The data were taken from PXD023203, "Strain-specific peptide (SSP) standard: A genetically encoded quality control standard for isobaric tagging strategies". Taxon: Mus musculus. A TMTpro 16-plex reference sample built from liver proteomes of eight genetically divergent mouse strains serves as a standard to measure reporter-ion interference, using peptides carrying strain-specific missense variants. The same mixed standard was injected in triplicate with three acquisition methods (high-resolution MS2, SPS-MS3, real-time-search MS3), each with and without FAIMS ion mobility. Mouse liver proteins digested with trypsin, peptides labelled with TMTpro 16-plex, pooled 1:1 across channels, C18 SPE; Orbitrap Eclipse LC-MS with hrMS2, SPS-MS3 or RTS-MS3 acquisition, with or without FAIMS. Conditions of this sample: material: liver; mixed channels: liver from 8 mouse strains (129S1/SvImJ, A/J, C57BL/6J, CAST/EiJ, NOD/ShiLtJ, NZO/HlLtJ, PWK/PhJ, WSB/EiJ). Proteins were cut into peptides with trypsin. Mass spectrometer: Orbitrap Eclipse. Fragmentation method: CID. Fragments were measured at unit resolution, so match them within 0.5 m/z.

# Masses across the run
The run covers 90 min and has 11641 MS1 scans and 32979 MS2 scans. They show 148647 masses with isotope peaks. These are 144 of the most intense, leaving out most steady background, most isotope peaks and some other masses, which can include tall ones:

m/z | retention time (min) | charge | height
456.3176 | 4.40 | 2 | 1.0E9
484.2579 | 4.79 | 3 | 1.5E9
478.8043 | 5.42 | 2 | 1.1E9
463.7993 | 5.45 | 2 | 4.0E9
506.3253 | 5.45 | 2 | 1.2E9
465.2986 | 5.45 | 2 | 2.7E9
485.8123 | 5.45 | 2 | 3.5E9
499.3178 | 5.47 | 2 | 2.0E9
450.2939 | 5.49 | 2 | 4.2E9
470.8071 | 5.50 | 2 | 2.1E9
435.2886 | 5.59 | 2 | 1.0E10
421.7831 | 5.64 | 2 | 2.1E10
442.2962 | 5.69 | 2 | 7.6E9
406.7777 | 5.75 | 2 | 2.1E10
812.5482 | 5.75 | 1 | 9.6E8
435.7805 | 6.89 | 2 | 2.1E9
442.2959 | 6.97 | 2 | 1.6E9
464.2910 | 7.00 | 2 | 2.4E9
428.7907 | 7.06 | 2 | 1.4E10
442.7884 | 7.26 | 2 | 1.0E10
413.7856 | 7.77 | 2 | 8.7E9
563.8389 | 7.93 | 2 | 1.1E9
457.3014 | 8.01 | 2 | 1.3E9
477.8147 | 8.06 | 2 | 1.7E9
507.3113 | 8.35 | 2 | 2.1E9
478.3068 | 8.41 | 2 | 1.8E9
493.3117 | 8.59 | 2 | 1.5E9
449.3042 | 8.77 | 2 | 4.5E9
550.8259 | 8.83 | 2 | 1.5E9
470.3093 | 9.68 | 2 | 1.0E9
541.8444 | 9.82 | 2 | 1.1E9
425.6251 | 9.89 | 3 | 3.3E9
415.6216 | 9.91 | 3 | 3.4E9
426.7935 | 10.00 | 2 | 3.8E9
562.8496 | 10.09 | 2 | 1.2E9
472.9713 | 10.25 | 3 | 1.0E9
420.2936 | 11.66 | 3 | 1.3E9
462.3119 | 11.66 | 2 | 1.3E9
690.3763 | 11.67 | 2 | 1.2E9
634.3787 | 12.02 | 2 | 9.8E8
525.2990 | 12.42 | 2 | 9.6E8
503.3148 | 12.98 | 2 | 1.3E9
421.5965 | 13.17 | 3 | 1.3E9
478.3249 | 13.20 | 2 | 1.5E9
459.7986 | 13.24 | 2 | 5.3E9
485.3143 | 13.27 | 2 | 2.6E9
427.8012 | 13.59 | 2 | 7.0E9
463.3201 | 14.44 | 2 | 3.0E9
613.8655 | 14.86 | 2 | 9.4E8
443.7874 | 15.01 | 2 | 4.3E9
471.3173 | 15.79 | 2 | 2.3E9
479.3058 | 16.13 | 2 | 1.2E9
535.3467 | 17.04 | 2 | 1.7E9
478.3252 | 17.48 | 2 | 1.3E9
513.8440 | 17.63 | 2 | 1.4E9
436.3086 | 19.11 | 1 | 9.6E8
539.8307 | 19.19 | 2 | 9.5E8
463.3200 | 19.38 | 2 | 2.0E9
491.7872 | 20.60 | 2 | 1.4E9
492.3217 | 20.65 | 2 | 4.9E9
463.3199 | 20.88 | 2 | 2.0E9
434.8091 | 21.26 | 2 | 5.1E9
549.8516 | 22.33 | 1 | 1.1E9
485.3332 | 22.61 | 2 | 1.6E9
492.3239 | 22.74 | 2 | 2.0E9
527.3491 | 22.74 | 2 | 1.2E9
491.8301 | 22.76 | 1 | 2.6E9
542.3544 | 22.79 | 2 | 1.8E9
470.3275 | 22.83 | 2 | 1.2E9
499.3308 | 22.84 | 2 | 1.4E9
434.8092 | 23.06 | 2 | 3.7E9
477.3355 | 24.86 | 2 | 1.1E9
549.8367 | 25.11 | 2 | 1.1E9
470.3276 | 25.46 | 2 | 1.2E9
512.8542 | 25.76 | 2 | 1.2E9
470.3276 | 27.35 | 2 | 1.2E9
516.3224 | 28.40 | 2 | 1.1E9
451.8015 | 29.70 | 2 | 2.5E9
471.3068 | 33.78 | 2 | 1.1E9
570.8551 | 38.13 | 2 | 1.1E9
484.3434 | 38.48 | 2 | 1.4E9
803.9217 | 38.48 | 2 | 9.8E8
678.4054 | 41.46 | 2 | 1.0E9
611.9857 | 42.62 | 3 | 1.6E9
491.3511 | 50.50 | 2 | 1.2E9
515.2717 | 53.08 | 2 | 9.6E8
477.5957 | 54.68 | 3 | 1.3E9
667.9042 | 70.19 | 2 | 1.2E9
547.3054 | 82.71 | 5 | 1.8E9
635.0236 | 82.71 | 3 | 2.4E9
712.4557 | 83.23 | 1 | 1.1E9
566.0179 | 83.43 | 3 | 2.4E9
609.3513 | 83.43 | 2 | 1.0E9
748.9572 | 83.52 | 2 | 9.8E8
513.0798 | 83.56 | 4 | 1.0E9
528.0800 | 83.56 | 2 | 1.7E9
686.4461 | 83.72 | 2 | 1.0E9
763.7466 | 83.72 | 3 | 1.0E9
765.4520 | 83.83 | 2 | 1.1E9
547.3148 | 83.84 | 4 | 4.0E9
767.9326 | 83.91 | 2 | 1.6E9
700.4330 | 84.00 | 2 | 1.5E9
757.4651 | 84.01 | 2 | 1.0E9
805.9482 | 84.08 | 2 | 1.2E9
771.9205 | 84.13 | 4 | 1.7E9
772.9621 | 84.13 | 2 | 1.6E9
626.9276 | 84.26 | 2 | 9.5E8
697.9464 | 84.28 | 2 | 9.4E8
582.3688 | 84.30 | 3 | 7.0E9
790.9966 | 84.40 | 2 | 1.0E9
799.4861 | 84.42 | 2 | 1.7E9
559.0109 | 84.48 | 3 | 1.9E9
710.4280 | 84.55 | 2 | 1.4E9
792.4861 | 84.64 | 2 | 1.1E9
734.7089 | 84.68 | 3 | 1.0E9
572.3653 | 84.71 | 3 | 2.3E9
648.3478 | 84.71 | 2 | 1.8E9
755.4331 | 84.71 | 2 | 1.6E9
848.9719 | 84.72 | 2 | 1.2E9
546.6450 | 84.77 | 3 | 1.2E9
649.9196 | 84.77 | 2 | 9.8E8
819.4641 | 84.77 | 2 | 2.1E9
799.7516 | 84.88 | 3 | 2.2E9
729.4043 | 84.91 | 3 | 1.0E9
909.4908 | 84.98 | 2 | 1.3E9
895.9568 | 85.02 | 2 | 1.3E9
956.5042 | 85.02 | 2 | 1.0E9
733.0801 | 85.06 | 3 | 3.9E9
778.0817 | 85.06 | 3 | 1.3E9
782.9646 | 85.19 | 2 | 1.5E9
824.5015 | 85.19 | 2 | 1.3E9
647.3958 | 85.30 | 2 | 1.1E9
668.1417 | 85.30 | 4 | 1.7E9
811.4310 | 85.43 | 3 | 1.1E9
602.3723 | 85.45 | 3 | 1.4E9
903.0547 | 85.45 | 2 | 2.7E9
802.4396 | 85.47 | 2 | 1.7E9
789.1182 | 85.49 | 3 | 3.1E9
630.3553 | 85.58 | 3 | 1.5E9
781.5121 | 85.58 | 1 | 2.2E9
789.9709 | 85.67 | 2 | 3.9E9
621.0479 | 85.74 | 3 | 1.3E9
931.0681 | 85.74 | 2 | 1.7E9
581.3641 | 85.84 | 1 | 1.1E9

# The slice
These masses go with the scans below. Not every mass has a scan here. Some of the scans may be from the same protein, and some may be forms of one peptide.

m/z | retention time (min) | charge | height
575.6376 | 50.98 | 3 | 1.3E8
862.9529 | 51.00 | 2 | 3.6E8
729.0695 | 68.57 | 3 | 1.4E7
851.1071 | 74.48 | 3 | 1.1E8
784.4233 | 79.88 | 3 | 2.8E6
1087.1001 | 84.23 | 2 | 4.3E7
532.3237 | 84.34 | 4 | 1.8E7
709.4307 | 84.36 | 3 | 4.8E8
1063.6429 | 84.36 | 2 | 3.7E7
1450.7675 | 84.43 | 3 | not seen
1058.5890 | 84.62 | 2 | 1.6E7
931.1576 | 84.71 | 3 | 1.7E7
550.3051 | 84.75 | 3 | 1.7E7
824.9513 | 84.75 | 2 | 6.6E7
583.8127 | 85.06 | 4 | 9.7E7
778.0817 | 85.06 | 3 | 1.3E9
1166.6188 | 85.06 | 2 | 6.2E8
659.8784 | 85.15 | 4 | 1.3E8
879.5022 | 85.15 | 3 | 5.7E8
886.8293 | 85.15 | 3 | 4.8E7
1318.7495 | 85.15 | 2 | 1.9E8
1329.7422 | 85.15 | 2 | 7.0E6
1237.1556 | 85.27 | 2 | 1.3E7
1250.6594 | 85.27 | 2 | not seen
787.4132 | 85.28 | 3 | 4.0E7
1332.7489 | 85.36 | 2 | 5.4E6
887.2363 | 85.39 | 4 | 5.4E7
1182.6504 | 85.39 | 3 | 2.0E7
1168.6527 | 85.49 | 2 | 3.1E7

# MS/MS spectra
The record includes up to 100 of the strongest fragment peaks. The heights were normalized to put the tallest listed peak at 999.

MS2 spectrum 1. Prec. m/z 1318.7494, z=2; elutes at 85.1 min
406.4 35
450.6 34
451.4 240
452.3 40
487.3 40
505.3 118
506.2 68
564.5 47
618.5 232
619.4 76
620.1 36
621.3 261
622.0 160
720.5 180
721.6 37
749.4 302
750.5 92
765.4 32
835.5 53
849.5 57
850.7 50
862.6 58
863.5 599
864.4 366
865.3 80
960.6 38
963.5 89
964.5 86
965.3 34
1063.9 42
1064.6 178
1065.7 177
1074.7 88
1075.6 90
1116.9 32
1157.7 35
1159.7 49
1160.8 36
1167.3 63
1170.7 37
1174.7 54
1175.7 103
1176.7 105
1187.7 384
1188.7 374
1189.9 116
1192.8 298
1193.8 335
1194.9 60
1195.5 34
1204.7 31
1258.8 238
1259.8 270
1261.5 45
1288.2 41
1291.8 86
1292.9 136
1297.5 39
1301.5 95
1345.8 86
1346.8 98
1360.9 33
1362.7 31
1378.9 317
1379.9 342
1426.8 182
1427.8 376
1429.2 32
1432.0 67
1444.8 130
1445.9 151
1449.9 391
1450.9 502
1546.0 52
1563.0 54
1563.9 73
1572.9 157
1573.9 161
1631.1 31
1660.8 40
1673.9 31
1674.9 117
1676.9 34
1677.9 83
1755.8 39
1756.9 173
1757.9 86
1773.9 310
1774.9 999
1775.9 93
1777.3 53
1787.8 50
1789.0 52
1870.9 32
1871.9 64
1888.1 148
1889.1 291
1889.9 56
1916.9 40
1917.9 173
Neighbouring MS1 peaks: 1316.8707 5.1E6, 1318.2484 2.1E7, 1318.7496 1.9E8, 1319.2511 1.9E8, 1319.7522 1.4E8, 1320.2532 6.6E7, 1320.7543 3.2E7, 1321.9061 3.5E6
Peptide: [TMTpro]-TVLMNPNIASVQTNEVGLK[TMTpro]
Confidence in the match: high, 99%
Ion assignments:
451.4 y1
564.5 y2
621.3 y3
720.5 y4
849.5 y5
963.5 y6
1064.6 y7
1192.8 y8
1291.8 y9
1378.9 y10
1449.9 y11
1563.0 y12
1676.9 y13
1773.9 y14
1888.1 y15
406.4 b1
505.3 b2
618.5 b3
749.4 b4
863.5 b5
960.6 b6
1074.7 b7
1187.7 b8
1258.8 b9
1345.8 b10
1444.8 b11
1572.9 b12
1673.9 b13
1787.8 b14
1916.9 b15
1174.7 y8-H2O
1175.7 y8-NH3
1360.9 y10-H2O
1546.0 y12-NH3
1756.9 y14-NH3
487.3 b2-H2O
1170.7 b8-NH3
1426.8 b11-H2O
1427.8 b11-NH3
835.5 a5
1159.7 a8
1889.1 a15
452.3 y1 M+1
619.4 b3 M+1
750.5 b4 M+1
864.4 b5 M+1
1379.9 y10 M+1
1573.9 b12 M+1
1757.9 y14-NH3 M+1
1789.0 b14 M+1

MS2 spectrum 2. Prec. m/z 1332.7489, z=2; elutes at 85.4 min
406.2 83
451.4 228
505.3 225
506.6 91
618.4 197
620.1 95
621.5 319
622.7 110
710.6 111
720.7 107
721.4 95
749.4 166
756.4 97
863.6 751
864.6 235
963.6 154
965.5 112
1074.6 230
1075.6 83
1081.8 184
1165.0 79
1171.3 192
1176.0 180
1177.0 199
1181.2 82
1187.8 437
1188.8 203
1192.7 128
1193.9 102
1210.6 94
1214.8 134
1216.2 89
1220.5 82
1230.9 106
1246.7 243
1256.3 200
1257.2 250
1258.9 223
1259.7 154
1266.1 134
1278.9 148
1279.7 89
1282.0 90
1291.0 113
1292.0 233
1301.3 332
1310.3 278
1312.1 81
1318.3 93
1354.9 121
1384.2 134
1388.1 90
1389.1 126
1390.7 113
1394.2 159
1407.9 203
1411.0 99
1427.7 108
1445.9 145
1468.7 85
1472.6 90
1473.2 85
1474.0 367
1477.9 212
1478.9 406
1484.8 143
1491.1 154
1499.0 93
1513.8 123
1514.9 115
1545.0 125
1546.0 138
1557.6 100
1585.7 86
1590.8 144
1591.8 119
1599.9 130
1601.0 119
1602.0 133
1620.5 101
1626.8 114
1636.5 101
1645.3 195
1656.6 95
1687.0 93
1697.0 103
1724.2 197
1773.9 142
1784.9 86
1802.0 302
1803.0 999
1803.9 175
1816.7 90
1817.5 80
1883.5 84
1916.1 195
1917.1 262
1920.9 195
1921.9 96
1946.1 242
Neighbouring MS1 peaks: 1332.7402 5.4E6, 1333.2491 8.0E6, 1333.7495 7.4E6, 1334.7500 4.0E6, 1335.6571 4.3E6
Relative to scan 1, this peptide measures about 28.00 Da heavier. The peaks in common include scan 1's b8, b9, y1, y3, y4, y6, y8 and y9. Moved by the same mass: scan 1's y11 to 1477.9, y12 to 1590.8, y14 to 1802.0, y15 to 1916.1.
Peptide: [TMTpro]-TVLMNPNIAS[Formyl]VQTNEVGLK[TMTpro]
Confidence in the match: fairly high, 85%
Next best: something else (very low, 15%)
Ion assignments:
451.4 y1
621.5 y3
720.7 y4
963.6 y6
1192.7 y8
1292.0 y9
1477.9 y11
1590.8 y12
1802.0 y14
1916.1 y15
406.2 b1
505.3 b2
618.4 b3
749.4 b4
863.6 b5
1074.6 b7
1187.8 b8
1258.9 b9
1687.0 y13-H2O
864.6 b5 M+1
1075.6 b7 M+1
1188.8 b8 M+1
1193.9 y8 M+1
1259.7 b9 M+1
1591.8 y12 M+1

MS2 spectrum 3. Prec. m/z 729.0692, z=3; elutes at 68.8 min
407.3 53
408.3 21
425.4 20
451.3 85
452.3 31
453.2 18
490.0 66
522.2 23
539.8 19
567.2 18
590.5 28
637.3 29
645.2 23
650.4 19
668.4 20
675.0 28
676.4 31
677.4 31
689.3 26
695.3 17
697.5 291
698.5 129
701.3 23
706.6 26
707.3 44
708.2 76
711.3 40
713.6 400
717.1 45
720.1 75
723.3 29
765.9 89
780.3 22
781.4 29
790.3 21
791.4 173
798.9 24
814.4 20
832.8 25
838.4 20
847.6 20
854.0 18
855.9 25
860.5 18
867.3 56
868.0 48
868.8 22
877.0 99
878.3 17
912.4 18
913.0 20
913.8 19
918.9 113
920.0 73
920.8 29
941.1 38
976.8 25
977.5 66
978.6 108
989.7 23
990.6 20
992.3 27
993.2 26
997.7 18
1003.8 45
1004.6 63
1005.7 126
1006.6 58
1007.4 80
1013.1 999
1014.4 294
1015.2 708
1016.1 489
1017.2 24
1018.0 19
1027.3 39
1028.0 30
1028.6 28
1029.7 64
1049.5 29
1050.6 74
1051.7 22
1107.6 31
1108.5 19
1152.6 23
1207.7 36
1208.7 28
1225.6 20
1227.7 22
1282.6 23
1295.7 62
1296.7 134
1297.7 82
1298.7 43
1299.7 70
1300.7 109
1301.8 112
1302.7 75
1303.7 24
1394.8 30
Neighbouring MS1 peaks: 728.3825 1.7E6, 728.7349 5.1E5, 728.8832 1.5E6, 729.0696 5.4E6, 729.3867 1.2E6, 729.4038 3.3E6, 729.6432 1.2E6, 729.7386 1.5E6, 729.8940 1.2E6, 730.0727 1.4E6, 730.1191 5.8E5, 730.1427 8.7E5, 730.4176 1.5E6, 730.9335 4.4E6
Peptide: [TMTpro]-GLNSDSVTEET[Formyl]LRK[TMTpro]
Confidence in the match: low, 40%
Next best: something else (low, 60%)
Ion assignments:
451.3 y1
978.6 y5
1107.6 y6
1394.8 y9
798.9 y11^2
855.9 y12^2
676.4 b4
791.4 b5
977.5 b7
1207.7 b9
868.0 b13^2
452.3 y1 M+1
1108.5 y6 M+1

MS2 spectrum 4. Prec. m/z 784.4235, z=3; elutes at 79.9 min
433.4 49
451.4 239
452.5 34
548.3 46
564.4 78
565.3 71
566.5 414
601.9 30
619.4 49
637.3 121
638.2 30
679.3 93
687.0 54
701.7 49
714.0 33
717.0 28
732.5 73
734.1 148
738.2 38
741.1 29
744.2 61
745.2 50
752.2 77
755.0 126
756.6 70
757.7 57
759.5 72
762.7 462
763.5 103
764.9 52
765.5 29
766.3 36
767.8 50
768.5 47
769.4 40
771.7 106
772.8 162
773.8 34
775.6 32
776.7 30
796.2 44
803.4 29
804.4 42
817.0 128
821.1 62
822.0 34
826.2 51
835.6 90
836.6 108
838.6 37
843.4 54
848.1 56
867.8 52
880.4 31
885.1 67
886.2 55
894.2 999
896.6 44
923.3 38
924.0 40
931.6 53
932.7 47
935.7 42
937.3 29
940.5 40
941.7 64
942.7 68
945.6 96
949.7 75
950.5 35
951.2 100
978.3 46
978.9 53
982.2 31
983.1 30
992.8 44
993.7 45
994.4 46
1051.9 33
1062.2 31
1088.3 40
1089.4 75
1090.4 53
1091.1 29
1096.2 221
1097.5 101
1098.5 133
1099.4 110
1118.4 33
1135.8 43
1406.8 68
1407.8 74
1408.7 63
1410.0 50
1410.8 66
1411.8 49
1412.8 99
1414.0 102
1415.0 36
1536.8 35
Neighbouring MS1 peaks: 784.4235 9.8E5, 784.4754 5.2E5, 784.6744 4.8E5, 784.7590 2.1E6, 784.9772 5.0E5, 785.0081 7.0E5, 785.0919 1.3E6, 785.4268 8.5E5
Peptide: [TMTpro]-YLYVTYNGQEHDIK[TMTpro]
Confidence in the match: high, 99%
Ion assignments:
451.4 y1
564.4 y2
679.3 y3
945.6 y5
1407.8 y9
755.0 y10^2
843.4 b4
1406.8 b9
894.2 b12^2
951.2 b13^2
452.5 y1 M+1
1408.7 y9 M+1

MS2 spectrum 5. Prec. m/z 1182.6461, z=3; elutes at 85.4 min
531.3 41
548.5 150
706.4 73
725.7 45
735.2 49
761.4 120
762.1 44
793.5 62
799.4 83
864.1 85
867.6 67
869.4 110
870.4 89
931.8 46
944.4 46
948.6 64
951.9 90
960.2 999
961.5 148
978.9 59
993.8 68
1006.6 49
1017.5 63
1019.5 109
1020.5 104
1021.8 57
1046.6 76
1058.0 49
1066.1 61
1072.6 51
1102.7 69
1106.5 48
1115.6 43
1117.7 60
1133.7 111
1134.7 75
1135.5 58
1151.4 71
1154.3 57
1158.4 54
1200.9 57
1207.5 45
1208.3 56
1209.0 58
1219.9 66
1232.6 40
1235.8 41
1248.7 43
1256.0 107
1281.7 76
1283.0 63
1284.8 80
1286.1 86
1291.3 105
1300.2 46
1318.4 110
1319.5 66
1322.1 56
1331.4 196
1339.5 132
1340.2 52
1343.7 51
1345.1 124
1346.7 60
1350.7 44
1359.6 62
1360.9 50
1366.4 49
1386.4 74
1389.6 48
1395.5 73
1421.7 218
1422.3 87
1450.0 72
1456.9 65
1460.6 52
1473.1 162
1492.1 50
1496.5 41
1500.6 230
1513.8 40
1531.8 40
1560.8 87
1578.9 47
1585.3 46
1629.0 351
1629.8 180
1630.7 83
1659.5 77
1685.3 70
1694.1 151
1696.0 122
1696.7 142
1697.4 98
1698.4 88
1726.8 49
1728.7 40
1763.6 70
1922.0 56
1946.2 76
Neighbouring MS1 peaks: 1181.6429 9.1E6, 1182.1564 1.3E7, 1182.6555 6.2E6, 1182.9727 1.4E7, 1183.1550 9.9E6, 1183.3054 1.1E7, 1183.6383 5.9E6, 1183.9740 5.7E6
Peptide: [TMTpro]-GQILTMANPIIGNGGAPDTTARDELGLNK[TMTpro]
Confidence in the match: high, 99%
Ion assignments:
1248.7 y8
761.4 y11^2
960.2 y16^2
948.6 b6
1019.5 b7
1133.7 b8
1343.7 b10
1456.9 b11
1513.8 b12
548.5 y2-NH3
1115.6 b8-H2O
799.4 b5-H2O or y21-H2O^3
1134.7 b8 M+1

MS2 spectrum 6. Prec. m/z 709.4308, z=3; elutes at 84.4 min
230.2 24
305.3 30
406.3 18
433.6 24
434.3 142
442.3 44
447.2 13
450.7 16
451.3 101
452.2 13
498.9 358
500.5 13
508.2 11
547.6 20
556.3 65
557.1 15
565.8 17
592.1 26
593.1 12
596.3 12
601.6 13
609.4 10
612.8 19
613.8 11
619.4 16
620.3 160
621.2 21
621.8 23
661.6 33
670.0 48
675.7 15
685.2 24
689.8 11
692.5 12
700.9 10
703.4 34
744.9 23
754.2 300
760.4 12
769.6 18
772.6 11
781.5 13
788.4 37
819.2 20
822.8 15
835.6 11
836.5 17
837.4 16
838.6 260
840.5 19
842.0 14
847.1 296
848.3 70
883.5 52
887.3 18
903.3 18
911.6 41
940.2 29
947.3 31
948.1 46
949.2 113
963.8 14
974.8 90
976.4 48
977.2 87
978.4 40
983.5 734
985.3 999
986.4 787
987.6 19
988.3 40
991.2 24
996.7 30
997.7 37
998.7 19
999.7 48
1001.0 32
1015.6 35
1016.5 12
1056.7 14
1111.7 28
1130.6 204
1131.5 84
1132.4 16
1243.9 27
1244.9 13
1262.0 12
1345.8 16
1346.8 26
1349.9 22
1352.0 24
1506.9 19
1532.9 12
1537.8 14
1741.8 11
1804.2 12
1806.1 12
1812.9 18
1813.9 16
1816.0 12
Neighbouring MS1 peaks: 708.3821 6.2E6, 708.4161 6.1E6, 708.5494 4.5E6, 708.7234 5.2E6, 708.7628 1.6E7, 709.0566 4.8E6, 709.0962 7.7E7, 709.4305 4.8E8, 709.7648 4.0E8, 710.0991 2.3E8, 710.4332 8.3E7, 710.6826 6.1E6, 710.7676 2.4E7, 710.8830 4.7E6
Peptide: [TMTpro]-EWPANLDLK[TMTpro]K[TMTpro]
Confidence in the match: high, 99%
Ion assignments:
451.3 y1
883.5 y2
442.3 y2^2
996.7 y3
498.9 y3^2
1111.7 y4
670.0 y6^2
1506.9 y8
754.2 y8^2
847.1 y9^2
434.3 b1
620.3 b2
788.4 b4
1015.6 b6
1130.6 b7
1243.9 b8
838.6 b9^2
744.9 y8-H2O^2
703.4 prec-H2O^3
452.2 y1 M+1
621.2 b2 M+1
1016.5 b6 M+1
1131.5 b7 M+1
1244.9 b8 M+1

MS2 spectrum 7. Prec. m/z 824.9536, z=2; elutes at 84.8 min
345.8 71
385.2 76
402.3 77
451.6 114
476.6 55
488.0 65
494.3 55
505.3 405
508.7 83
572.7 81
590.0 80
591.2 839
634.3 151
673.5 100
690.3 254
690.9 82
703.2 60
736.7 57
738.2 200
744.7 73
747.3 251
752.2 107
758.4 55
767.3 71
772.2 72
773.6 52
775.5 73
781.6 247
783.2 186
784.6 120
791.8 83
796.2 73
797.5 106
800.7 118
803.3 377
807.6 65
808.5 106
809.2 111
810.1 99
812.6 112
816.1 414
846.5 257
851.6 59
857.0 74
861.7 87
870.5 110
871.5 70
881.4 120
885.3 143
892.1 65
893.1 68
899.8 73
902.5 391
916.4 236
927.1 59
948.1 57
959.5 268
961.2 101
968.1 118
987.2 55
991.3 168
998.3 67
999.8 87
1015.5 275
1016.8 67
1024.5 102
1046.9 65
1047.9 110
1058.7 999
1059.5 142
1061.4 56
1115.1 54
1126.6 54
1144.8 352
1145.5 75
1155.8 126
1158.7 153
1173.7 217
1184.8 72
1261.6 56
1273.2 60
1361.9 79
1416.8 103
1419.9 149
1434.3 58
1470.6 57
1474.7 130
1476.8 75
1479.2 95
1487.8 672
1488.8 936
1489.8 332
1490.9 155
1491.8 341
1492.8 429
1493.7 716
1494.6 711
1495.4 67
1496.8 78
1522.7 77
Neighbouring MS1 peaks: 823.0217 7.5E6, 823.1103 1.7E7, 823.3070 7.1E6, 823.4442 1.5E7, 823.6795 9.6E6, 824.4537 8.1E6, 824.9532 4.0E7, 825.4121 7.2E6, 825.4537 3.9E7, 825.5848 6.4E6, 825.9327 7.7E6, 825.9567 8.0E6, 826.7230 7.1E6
Peptide: [TMTpro]-GNDVLVIECNLR
Confidence in the match: high, 99%
Ion assignments:
402.3 y3
505.3 y4
634.3 y5
747.3 y6
846.5 y7
959.5 y8
1058.7 y9
1173.7 y10
591.2 b3
690.3 b4
803.3 b5
902.5 b6
1015.5 b7
1144.8 b8
1361.9 b10
1474.7 b11
385.2 y3-NH3
673.5 b4-NH3
885.3 b6-NH3
1126.6 b8-H2O
775.5 a5
816.1 prec-H2O^2
1059.5 y9 M+1

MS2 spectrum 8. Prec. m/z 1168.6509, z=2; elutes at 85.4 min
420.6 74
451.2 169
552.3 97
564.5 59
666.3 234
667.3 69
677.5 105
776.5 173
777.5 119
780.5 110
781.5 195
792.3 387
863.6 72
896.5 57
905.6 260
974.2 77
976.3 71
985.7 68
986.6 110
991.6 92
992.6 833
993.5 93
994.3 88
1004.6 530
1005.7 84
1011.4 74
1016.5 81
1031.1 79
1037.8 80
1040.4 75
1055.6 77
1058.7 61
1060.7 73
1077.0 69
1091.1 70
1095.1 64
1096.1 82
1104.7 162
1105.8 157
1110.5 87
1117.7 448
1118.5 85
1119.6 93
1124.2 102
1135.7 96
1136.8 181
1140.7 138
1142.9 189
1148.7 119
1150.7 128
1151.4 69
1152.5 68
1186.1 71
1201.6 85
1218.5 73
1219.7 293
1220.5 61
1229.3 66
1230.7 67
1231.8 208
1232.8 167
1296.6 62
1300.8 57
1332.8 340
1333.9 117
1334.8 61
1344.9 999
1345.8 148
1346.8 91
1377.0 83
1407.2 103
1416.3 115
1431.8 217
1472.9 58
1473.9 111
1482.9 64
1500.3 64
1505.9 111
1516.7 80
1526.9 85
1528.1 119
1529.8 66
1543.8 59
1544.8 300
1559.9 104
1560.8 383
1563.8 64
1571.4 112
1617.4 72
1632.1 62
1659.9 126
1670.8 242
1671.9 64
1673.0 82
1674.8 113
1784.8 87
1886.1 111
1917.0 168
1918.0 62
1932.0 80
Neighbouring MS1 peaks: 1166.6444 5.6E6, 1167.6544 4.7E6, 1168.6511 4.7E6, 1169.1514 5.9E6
Peptide: [TMTpro]-DGSIDLVINLPNN[Deamidated]NTK[TMTpro]
Confidence in the match: medium, 80%
Next best: [TMTpro]-DGSIDLVINLPN[Deamidated]NNTK[TMTpro] (very low, 15%)
The fragments leave the site open.
Ion assignments (first sequence):
451.2 y1
552.3 y2
666.3 y3
781.5 y4
992.6 y6
1219.7 y8
1332.8 y9
1431.8 y10
1544.8 y11
1659.9 y12
1917.0 y15
564.5 b3
677.5 b4
792.3 b5
905.6 b6
1004.6 b7
1117.7 b8
1231.8 b9
1344.9 b10
1670.8 b13
1784.8 b14
1886.1 b15
1201.6 y8-H2O
1526.9 y11-H2O
986.6 b7-H2O
667.3 y3 M+1
993.5 y6 M+1
1005.7 b7 M+1
1232.8 b9 M+1
1333.9 y9 M+1
1345.8 b10 M+1
1671.9 b13 M+1
1918.0 y15 M+1

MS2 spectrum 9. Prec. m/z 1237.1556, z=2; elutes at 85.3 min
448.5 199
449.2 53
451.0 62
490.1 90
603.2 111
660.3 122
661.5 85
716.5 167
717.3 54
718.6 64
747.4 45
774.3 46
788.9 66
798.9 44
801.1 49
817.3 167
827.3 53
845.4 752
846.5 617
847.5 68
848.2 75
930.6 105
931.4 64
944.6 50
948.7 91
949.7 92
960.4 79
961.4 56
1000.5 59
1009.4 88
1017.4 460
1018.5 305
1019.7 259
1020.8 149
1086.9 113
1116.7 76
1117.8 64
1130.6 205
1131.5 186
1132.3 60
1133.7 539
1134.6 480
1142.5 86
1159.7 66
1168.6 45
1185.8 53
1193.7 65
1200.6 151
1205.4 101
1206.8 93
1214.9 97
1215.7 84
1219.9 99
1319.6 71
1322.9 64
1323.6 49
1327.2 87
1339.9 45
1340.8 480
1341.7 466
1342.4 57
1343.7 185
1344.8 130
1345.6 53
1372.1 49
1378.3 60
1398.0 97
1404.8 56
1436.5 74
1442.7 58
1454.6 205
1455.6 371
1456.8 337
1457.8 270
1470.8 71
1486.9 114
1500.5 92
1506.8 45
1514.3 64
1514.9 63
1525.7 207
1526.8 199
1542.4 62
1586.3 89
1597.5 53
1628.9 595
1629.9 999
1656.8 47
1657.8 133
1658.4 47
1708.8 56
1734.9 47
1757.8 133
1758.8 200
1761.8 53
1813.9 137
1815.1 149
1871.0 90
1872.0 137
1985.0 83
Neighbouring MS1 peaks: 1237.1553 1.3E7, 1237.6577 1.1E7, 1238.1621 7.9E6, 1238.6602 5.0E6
Relative to scan 5, the neutral mass is about 1072.62 Da lighter. The peaks in common include scan 5's b6, b8 and b10.
Peptide: [TMTpro]-GQILTMANPIIGN[Deamidated]GGAPDTTAR
Confidence in the match: high, 99%
Ion assignments:
660.3 y6
845.4 y9
960.4 y10
1017.4 y11
1130.6 y12
1340.8 y14
1454.6 y15
1525.7 y16
1656.8 y17
1757.8 y18
1871.0 y19
716.5 b4
948.7 b6
1133.7 b8
1343.7 b10
1628.9 b13
1813.9 b16
827.3 y9-H2O
1323.6 y14-NH3
930.6 b6-H2O
1116.7 b8-NH3
717.3 b4 M+1
961.4 y10 M+1
1018.5 y11 M+1
1117.8 b8-NH3 M+1
1134.6 b8 M+1
1341.7 y14 M+1
1344.8 b10 M+1
1526.8 y16 M+1

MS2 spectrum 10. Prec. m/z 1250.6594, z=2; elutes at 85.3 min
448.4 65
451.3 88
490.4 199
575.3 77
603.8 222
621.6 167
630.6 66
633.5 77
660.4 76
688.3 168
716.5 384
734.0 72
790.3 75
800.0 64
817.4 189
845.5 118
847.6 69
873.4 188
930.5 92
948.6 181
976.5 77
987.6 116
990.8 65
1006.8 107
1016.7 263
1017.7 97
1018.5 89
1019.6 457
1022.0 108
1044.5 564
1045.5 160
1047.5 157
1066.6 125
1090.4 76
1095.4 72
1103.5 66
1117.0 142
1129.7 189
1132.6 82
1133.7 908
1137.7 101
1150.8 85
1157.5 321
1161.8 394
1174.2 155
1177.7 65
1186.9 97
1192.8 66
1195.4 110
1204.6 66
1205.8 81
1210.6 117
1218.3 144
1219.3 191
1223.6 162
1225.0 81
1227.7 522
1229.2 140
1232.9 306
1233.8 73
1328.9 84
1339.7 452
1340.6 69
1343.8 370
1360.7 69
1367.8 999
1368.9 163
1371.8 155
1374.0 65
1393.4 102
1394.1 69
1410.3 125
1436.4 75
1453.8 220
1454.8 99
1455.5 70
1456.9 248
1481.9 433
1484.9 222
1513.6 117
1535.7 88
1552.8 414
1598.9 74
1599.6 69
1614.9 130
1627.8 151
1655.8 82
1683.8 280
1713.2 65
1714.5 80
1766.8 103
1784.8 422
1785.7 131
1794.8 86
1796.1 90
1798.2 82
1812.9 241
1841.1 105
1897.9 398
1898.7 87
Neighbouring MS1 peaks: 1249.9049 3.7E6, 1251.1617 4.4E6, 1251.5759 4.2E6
Peptide: not identified

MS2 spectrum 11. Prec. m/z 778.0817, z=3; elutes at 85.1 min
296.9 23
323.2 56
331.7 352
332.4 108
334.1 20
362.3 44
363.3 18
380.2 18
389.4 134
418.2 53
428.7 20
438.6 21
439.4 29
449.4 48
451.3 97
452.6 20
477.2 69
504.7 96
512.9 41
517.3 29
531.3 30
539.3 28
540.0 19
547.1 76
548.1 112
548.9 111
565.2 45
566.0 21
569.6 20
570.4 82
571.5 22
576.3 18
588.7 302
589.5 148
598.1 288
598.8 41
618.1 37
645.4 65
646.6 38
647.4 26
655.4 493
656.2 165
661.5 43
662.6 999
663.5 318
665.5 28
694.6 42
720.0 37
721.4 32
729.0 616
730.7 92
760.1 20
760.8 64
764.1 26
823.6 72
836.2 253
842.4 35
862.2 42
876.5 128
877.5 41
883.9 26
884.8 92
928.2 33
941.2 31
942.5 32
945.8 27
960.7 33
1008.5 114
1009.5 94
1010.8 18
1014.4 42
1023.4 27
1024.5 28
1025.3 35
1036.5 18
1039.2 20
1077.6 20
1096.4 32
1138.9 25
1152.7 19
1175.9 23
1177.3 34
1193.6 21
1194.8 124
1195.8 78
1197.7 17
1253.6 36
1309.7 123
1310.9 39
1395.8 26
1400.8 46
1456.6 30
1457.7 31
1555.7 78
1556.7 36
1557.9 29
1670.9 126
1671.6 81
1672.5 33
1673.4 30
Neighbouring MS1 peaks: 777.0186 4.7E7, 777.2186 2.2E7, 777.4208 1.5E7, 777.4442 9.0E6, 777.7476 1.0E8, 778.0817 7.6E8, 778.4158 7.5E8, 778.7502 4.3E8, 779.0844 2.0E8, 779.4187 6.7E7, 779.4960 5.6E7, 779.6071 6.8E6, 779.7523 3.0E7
Peptide: [TMTpro]-IEFEGQSVDFVDPNK[TMTpro]
Confidence in the match: high, 99%
Ion assignments:
451.3 y1
662.6 y3
331.7 y3^2
389.4 y4^2
876.5 y5
418.2 b1
823.6 b4
1008.5 b6
548.1 b7^2
1194.8 b8
598.1 b8^2
1309.7 b9
655.4 b9^2
729.0 b10^2
1670.9 b12
836.2 b12^2
645.4 y3-NH3
539.3 b7-H2O^2
588.7 b8-H2O^2
663.5 y3 M+1
877.5 y5 M+1
1009.5 b6 M+1
1195.8 b8 M+1

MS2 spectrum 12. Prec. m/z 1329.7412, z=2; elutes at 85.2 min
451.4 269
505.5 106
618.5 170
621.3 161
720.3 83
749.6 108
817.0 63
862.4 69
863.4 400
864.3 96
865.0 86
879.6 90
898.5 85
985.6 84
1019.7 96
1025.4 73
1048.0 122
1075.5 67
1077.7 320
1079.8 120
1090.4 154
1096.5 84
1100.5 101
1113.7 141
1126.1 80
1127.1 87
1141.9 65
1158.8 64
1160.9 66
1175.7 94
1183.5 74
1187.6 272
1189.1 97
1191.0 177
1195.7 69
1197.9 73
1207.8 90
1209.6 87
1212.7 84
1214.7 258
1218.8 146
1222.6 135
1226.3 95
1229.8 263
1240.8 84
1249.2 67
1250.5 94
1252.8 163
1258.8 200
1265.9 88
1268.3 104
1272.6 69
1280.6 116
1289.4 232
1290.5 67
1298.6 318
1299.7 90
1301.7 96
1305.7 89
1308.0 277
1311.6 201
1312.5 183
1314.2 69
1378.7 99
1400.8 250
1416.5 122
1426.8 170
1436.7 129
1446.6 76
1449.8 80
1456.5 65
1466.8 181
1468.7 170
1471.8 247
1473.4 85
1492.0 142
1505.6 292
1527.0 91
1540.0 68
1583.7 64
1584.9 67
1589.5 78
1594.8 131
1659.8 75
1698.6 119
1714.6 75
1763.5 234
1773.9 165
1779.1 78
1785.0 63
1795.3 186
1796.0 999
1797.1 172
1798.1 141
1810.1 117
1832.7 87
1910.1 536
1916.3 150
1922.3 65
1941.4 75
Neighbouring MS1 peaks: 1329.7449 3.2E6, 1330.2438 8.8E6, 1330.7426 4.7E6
Relative to scan 1, the neutral mass is about 21.98 Da heavier. Shared peaks include scan 1's b2, b3, b4, b5, b8, b9 and y1. Shifted by that mass: that scan's y6 to 985.6, y8 to 1214.7, y10 to 1400.8, y11 to 1471.8, y14 to 1796.0.
Peptide: [TMTpro]-TVLMNPNIASVQTNEVGLK[TMTpro] plus a sodium ion in place of a proton (+21.982 Da), site not determined
Confidence in the match: fairly high, 90%
Ion assignments:
451.4 y1
985.6 y6
1214.7 y8
1400.8 y10
1471.8 y11
1796.0 y14
1910.1 y15
1077.7 y17^2
505.5 b2
618.5 b3
749.6 b4
863.4 b5
1187.6 b8
1258.8 b9
1779.1 y14-NH3
1240.8 b9-H2O
1426.8 b11-H2O
864.3 b5 M+1
1797.1 y14 M+1

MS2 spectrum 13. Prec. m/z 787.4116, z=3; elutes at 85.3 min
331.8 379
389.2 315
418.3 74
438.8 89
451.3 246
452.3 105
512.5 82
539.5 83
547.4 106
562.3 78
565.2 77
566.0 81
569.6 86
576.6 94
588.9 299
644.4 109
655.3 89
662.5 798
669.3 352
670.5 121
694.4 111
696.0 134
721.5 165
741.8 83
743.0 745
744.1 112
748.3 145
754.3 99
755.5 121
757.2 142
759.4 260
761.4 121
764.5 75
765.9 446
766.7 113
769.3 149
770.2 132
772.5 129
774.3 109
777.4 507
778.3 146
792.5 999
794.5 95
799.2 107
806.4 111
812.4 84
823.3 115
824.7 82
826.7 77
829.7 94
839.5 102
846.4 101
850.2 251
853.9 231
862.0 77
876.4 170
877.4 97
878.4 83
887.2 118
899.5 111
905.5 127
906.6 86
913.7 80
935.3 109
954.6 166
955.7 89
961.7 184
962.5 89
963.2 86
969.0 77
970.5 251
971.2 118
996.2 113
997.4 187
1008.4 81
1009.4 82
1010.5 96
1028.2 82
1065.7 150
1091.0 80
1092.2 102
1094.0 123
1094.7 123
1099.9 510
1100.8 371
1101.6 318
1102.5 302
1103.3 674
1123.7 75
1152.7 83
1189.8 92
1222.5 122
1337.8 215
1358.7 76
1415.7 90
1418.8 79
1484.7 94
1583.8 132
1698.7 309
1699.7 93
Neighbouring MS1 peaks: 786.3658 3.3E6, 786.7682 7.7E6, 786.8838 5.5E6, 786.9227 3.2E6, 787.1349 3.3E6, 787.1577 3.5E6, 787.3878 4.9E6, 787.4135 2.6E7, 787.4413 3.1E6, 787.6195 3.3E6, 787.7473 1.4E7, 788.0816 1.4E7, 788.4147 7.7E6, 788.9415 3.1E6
Relative to scan 11, the neutral mass is about 27.99 Da heavier. The peaks in common include that scan's b1, b4, b6, y1, y3, y3^2, y4^2 and y5. Shifted by that mass, divided by the ion's charge: that scan's b7^2 to 562.3, b8 to 1222.5, b9 to 1337.8, b9^2 to 669.3, b10^2 to 743.0.
Peptide: [TMTpro]-IEFEGQS[Formyl]VDFVDPNK[TMTpro]
Confidence in the match: fairly high, 90%
Ion assignments:
451.3 y1
565.2 y2
662.5 y3
331.8 y3^2
777.4 y4
389.2 y4^2
876.4 y5
438.8 y5^2
512.5 y6^2
769.3 y11^2
418.3 b1
547.4 b2
694.4 b3
823.3 b4
1008.4 b6
1123.7 b7
562.3 b7^2
1222.5 b8
1337.8 b9
669.3 b9^2
1484.7 b10
743.0 b10^2
1583.8 b11
792.5 b11^2
1698.7 b12
850.2 b12^2
644.4 y3-H2O
759.4 y4-H2O
778.3 y4 M+1
877.4 y5 M+1
1699.7 b12 M+1

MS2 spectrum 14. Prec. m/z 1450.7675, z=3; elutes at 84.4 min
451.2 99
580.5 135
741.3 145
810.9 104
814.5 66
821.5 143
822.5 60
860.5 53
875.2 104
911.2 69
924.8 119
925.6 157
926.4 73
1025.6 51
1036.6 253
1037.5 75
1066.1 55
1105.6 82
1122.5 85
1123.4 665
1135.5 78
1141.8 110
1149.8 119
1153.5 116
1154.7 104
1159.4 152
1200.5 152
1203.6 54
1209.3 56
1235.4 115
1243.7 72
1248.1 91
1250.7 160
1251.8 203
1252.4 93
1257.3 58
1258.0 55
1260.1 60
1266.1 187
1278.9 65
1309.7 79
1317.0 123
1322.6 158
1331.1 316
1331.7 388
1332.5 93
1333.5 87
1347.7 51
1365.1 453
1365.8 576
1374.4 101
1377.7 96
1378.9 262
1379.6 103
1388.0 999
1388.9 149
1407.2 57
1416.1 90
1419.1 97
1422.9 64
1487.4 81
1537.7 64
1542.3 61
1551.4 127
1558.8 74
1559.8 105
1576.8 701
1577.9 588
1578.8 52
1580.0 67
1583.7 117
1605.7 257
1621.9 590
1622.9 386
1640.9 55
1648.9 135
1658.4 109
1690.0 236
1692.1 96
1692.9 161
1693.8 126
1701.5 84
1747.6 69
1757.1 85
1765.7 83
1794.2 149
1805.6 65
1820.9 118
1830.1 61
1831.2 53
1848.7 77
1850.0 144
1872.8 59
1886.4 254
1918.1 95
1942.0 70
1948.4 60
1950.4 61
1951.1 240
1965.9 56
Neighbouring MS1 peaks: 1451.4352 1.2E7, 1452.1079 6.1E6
Peptide: [TMTpro]-VISHAISEHVEDAGVHSGDATLMLPTQTISQGAIEK[TMTpro]
Confidence in the match: high, 99%
Ion assignments:
451.2 y1
580.5 y2
821.5 y5
1036.6 y7
1250.7 y9
1576.8 y12
1690.0 y13
1251.8 y21^2
1365.1 y24^2
1422.9 y25^2
1487.4 y26^2
1605.7 y28^2
1805.6 y32^2
741.3 b4
925.6 b6
1141.8 b8
1377.7 b10
1621.9 b12
1692.9 b13
1123.4 b19^2
1209.3 b21^2
1266.1 b22^2
1331.1 b23^2
1388.0 b24^2
1701.5 b30^2
1765.7 b31^2
1794.2 b32^2
1886.4 b34^2
1950.4 b35^2
1558.8 y12-H2O
1648.9 b29-H2O^2
1149.8 y8 or b20-H2O^2
1378.9 y10 or b24-H2O^2
822.5 y5 M+1
1037.5 y7 M+1
1577.9 y12 M+1
1622.9 b12 M+1
1693.8 b13 M+1

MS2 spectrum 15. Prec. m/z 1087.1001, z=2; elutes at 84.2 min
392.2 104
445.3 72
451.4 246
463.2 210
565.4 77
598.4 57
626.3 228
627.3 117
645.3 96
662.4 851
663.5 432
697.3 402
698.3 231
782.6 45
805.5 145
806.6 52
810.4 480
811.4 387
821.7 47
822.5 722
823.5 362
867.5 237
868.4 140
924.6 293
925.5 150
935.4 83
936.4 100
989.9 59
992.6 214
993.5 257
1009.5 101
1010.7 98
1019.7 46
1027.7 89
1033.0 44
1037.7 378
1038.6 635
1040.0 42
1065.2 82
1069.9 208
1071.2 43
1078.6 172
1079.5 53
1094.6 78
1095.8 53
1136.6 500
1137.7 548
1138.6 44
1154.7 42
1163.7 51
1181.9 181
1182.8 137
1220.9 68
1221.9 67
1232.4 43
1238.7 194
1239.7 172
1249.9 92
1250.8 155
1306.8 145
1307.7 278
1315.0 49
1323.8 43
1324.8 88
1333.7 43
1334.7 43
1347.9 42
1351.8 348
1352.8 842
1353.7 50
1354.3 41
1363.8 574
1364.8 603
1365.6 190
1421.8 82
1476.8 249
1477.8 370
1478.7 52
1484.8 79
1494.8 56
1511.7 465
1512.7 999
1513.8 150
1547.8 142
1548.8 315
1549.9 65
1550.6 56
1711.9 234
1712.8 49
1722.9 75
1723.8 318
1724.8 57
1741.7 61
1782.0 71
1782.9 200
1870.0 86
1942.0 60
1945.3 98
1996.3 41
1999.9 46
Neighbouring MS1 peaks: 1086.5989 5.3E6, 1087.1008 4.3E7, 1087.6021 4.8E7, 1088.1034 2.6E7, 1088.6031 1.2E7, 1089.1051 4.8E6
Peptide: [TMTpro]-SAYALGGLGSGIC[Carbamidomethyl]PNK[TMTpro]
Confidence in the match: high, 99%
Ion assignments:
451.4 y1
565.4 y2
662.4 y3
822.5 y4
935.4 y5
992.6 y6
1136.6 y8
1249.9 y9
1306.8 y10
1363.8 y11
1476.8 y12
1547.8 y13
1782.0 y15
392.2 b1
463.2 b2
626.3 b3
697.3 b4
810.4 b5
867.5 b6
924.6 b7
1037.7 b8
1094.6 b9
1238.7 b11
1351.8 b12
1511.7 b13
1722.9 b15
805.5 y4-NH3
445.3 b2-H2O
1019.7 b8-H2O
1163.7 b10-H2O
1333.7 b12-H2O
1494.8 b13-NH3
598.4 a3
782.6 a5
1323.8 a12
627.3 b3 M+1
663.5 y3 M+1
698.3 b4 M+1
806.6 y4-NH3 M+1
823.5 y4 M+1
868.4 b6 M+1
925.5 b7 M+1
1239.7 b11 M+1
1364.8 y11 M+1

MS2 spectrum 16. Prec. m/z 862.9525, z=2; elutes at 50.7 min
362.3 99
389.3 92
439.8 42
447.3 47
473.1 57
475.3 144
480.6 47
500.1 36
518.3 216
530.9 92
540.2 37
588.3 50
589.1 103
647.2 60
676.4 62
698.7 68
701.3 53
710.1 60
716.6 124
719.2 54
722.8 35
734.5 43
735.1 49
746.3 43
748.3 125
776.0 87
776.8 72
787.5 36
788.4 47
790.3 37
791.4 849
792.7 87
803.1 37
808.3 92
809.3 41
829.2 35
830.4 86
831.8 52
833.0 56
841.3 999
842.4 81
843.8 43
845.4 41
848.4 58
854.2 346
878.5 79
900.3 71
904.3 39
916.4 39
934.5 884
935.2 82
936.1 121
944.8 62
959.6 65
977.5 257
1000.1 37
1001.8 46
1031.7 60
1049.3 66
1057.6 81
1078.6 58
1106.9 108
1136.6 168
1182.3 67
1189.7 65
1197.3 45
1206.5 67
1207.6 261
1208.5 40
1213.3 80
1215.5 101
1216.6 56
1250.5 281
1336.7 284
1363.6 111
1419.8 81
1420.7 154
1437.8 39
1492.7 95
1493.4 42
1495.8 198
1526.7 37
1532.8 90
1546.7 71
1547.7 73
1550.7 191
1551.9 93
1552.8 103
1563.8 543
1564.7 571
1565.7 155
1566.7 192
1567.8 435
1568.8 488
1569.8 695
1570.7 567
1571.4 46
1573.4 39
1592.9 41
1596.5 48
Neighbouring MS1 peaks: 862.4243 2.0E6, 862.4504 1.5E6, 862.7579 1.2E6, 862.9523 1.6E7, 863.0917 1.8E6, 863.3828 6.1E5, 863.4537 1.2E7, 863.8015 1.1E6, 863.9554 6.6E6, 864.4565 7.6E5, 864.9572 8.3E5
Peptide: [TMTpro]-GLNSDSVTEETLR
Confidence in the match: high, 99%
Ion assignments:
389.3 y3
518.3 y4
647.2 y5
748.3 y6
934.5 y8
1136.6 y10
1250.5 y11
1363.6 y12
362.3 b1
475.3 b2
676.4 b4
791.4 b5
878.5 b6
977.5 b7
1078.6 b8
1207.6 b9
1336.7 b10
1437.8 b11
1550.7 b12
830.4 y7-NH3
916.4 y8-H2O
959.6 b7-H2O
1420.7 b11-NH3
1532.8 b12-H2O
447.3 a2
854.2 prec-H2O^2
1208.5 b9 M+1
1551.9 b12 M+1

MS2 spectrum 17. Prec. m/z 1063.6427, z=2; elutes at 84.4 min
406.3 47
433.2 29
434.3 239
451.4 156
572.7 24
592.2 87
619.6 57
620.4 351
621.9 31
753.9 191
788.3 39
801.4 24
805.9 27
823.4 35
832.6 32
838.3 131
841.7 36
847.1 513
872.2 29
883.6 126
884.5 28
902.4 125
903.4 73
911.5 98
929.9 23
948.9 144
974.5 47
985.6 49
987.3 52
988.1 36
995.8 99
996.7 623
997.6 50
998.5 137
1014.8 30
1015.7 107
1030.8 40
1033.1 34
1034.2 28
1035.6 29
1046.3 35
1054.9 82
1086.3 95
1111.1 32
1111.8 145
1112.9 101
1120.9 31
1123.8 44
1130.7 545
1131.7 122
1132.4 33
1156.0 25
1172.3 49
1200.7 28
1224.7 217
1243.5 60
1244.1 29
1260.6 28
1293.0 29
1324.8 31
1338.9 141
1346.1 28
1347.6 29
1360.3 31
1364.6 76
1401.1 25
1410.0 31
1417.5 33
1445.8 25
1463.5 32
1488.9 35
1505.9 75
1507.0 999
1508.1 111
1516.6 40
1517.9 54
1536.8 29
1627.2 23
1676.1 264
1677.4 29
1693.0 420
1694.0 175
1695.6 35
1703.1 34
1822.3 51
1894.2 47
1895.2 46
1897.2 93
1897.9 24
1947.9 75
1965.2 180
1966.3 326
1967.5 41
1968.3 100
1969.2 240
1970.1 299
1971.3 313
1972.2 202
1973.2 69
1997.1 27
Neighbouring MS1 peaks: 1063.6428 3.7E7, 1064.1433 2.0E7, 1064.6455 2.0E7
The same neutral mass as scan 6, in a different charge state and at about the same time. The peaks in common include that scan's b6, b7, y1, y2, y3, y4, y8 and y9^2.
Peptide: [TMTpro]-EWPANLDLK[TMTpro]K[TMTpro]
Confidence in the match: high, 99%
Ion assignments:
451.4 y1
883.6 y2
996.7 y3
1111.8 y4
1224.7 y5
1338.9 y6
1410.0 y7
1507.0 y8
1693.0 y9
847.1 y9^2
434.3 b1
620.4 b2
788.3 b4
902.4 b5
1015.7 b6
1130.7 b7
1676.1 b9
1488.9 y8-H2O
998.5 b6-NH3
406.3 a1
1054.9 prec-H2O^2
903.4 b5 M+1
1112.9 y4 M+1
1131.7 b7 M+1
1508.1 y8 M+1
1694.0 y9 M+1

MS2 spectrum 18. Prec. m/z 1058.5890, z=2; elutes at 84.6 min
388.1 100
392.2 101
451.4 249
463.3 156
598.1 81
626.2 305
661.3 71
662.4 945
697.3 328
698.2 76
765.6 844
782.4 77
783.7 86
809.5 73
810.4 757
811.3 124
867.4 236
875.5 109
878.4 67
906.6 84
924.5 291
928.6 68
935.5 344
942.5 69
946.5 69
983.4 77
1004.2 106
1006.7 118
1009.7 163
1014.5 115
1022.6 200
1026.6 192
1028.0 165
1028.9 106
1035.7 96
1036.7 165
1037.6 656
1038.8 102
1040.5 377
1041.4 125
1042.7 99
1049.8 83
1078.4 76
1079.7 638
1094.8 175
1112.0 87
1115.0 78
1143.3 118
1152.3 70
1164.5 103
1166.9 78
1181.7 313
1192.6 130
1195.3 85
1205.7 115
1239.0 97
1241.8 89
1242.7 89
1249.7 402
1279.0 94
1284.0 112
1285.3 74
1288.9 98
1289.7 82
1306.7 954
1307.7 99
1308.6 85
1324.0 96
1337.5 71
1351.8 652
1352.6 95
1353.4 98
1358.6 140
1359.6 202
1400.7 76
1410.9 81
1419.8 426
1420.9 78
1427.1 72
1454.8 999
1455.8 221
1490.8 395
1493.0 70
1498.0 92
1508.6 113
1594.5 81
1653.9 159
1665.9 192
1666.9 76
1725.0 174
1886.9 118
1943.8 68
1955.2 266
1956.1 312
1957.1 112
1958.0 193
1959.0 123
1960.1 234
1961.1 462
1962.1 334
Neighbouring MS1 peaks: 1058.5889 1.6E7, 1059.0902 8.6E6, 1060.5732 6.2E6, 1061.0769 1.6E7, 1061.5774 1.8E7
Compared with scan 15, this peptide measures about 57.02 Da lighter. The peaks in common include scan 15's b5, b6, b7, b8, b9, b12, y1 and y3. Shifted by that mass: scan 15's b11 to 1181.7 (b10 here), b13 to 1454.8, b15 to 1665.9, y4 to 765.6, y5 to 878.4.
Peptide: [TMTpro]-SAYALGGLGSGICPNK[TMTpro]
Confidence in the match: high, 99%
Ion assignments:
451.4 y1
662.4 y3
765.6 y4
878.4 y5
935.5 y6
1022.6 y7
1079.7 y8
1192.6 y9
1249.7 y10
1306.7 y11
1419.8 y12
1490.8 y13
1653.9 y14
1725.0 y15
392.2 b1
463.3 b2
626.2 b3
697.3 b4
810.4 b5
867.4 b6
924.5 b7
1037.6 b8
1094.8 b9
1181.7 b10
1351.8 b12
1454.8 b13
1665.9 b15
906.6 b7-H2O
782.4 a5
1049.8 prec-H2O^2
698.2 b4 M+1
811.3 b5 M+1
1038.8 b8 M+1
1307.7 y11 M+1
1352.6 b12 M+1
1420.9 y12 M+1
1455.8 b13 M+1
1666.9 b15 M+1

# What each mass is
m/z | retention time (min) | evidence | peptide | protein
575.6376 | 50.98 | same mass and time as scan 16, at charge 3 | [TMTpro]-GLNSDSVTEETLR | Cps1
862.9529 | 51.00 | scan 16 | [TMTpro]-GLNSDSVTEETLR | Cps1
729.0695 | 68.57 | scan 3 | [TMTpro]-GLNSDSVTEET[Formyl]LRK[TMTpro] (only a guess) | Cps1, if the peptide is right
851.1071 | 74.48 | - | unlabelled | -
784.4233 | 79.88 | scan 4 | [TMTpro]-YLYVTYNGQEHDIK[TMTpro] | Cps1
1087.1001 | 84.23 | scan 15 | [TMTpro]-SAYALGGLGSGIC[Carbamidomethyl]PNK[TMTpro] | Cps1
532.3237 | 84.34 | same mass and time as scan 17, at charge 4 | [TMTpro]-EWPANLDLK[TMTpro]K[TMTpro] | Cps1
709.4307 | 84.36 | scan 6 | [TMTpro]-EWPANLDLK[TMTpro]K[TMTpro] | Cps1
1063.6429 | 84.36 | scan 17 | [TMTpro]-EWPANLDLK[TMTpro]K[TMTpro] | Cps1
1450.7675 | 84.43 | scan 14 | [TMTpro]-VISHAISEHVEDAGVHSGDATLMLPTQTISQGAIEK[TMTpro] | Cps1
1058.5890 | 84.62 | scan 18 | [TMTpro]-SAYALGGLGSGICPNK[TMTpro] | Cps1
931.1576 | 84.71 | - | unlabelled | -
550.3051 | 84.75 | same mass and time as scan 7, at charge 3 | [TMTpro]-GNDVLVIECNLR | Cps1
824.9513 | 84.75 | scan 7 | [TMTpro]-GNDVLVIECNLR | Cps1
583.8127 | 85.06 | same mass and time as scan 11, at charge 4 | [TMTpro]-IEFEGQSVDFVDPNK[TMTpro] | Cps1
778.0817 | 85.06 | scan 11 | [TMTpro]-IEFEGQSVDFVDPNK[TMTpro] | Cps1
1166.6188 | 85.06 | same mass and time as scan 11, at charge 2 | [TMTpro]-IEFEGQSVDFVDPNK[TMTpro] | Cps1
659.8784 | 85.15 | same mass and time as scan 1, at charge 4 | [TMTpro]-TVLMNPNIASVQTNEVGLK[TMTpro] | Cps1
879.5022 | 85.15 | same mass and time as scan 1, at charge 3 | [TMTpro]-TVLMNPNIASVQTNEVGLK[TMTpro] | Cps1
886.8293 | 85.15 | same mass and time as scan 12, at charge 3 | [TMTpro]-TVLMNPNIASVQTNEVGLK[TMTpro] and a sodium ion in place of a proton (+21.982 Da), position not fixed by the fragments | Cps1
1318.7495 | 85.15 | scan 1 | [TMTpro]-TVLMNPNIASVQTNEVGLK[TMTpro] | Cps1
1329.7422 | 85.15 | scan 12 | [TMTpro]-TVLMNPNIASVQTNEVGLK[TMTpro] plus a sodium ion in place of a proton (+21.982 Da), site not determined | Cps1
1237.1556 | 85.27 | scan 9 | [TMTpro]-GQILTMANPIIGN[Deamidated]GGAPDTTAR | Cps1
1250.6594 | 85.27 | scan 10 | unlabelled | -
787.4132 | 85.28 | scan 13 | [TMTpro]-IEFEGQS[Formyl]VDFVDPNK[TMTpro] | Cps1
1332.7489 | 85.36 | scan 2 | [TMTpro]-TVLMNPNIAS[Formyl]VQTNEVGLK[TMTpro] | Cps1
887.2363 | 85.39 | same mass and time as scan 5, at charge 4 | [TMTpro]-GQILTMANPIIGNGGAPDTTARDELGLNK[TMTpro] | Cps1
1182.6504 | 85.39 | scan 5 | [TMTpro]-GQILTMANPIIGNGGAPDTTARDELGLNK[TMTpro] | Cps1
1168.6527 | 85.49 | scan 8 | [TMTpro]-DGSIDLVINLPNN[Deamidated]NTK[TMTpro] (site uncertain) | Cps1

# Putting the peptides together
- Scans 1, 2, 4, 5, 6, 7, 8, 9, 11, 12, 13, 14, 15, 16, 17 and 18: 11 peptides of Carbamoyl-phosphate synthase [ammonia], mitochondrial (Cps1, Q8C196). These scans cover residues 91-119, 183-197, 459-477, 588-603, 832-841, 893-905, 957-970, 1187-1222, 1248-1259 and 1429-1444 of its 1500 residues. Scan 3 may belong here too.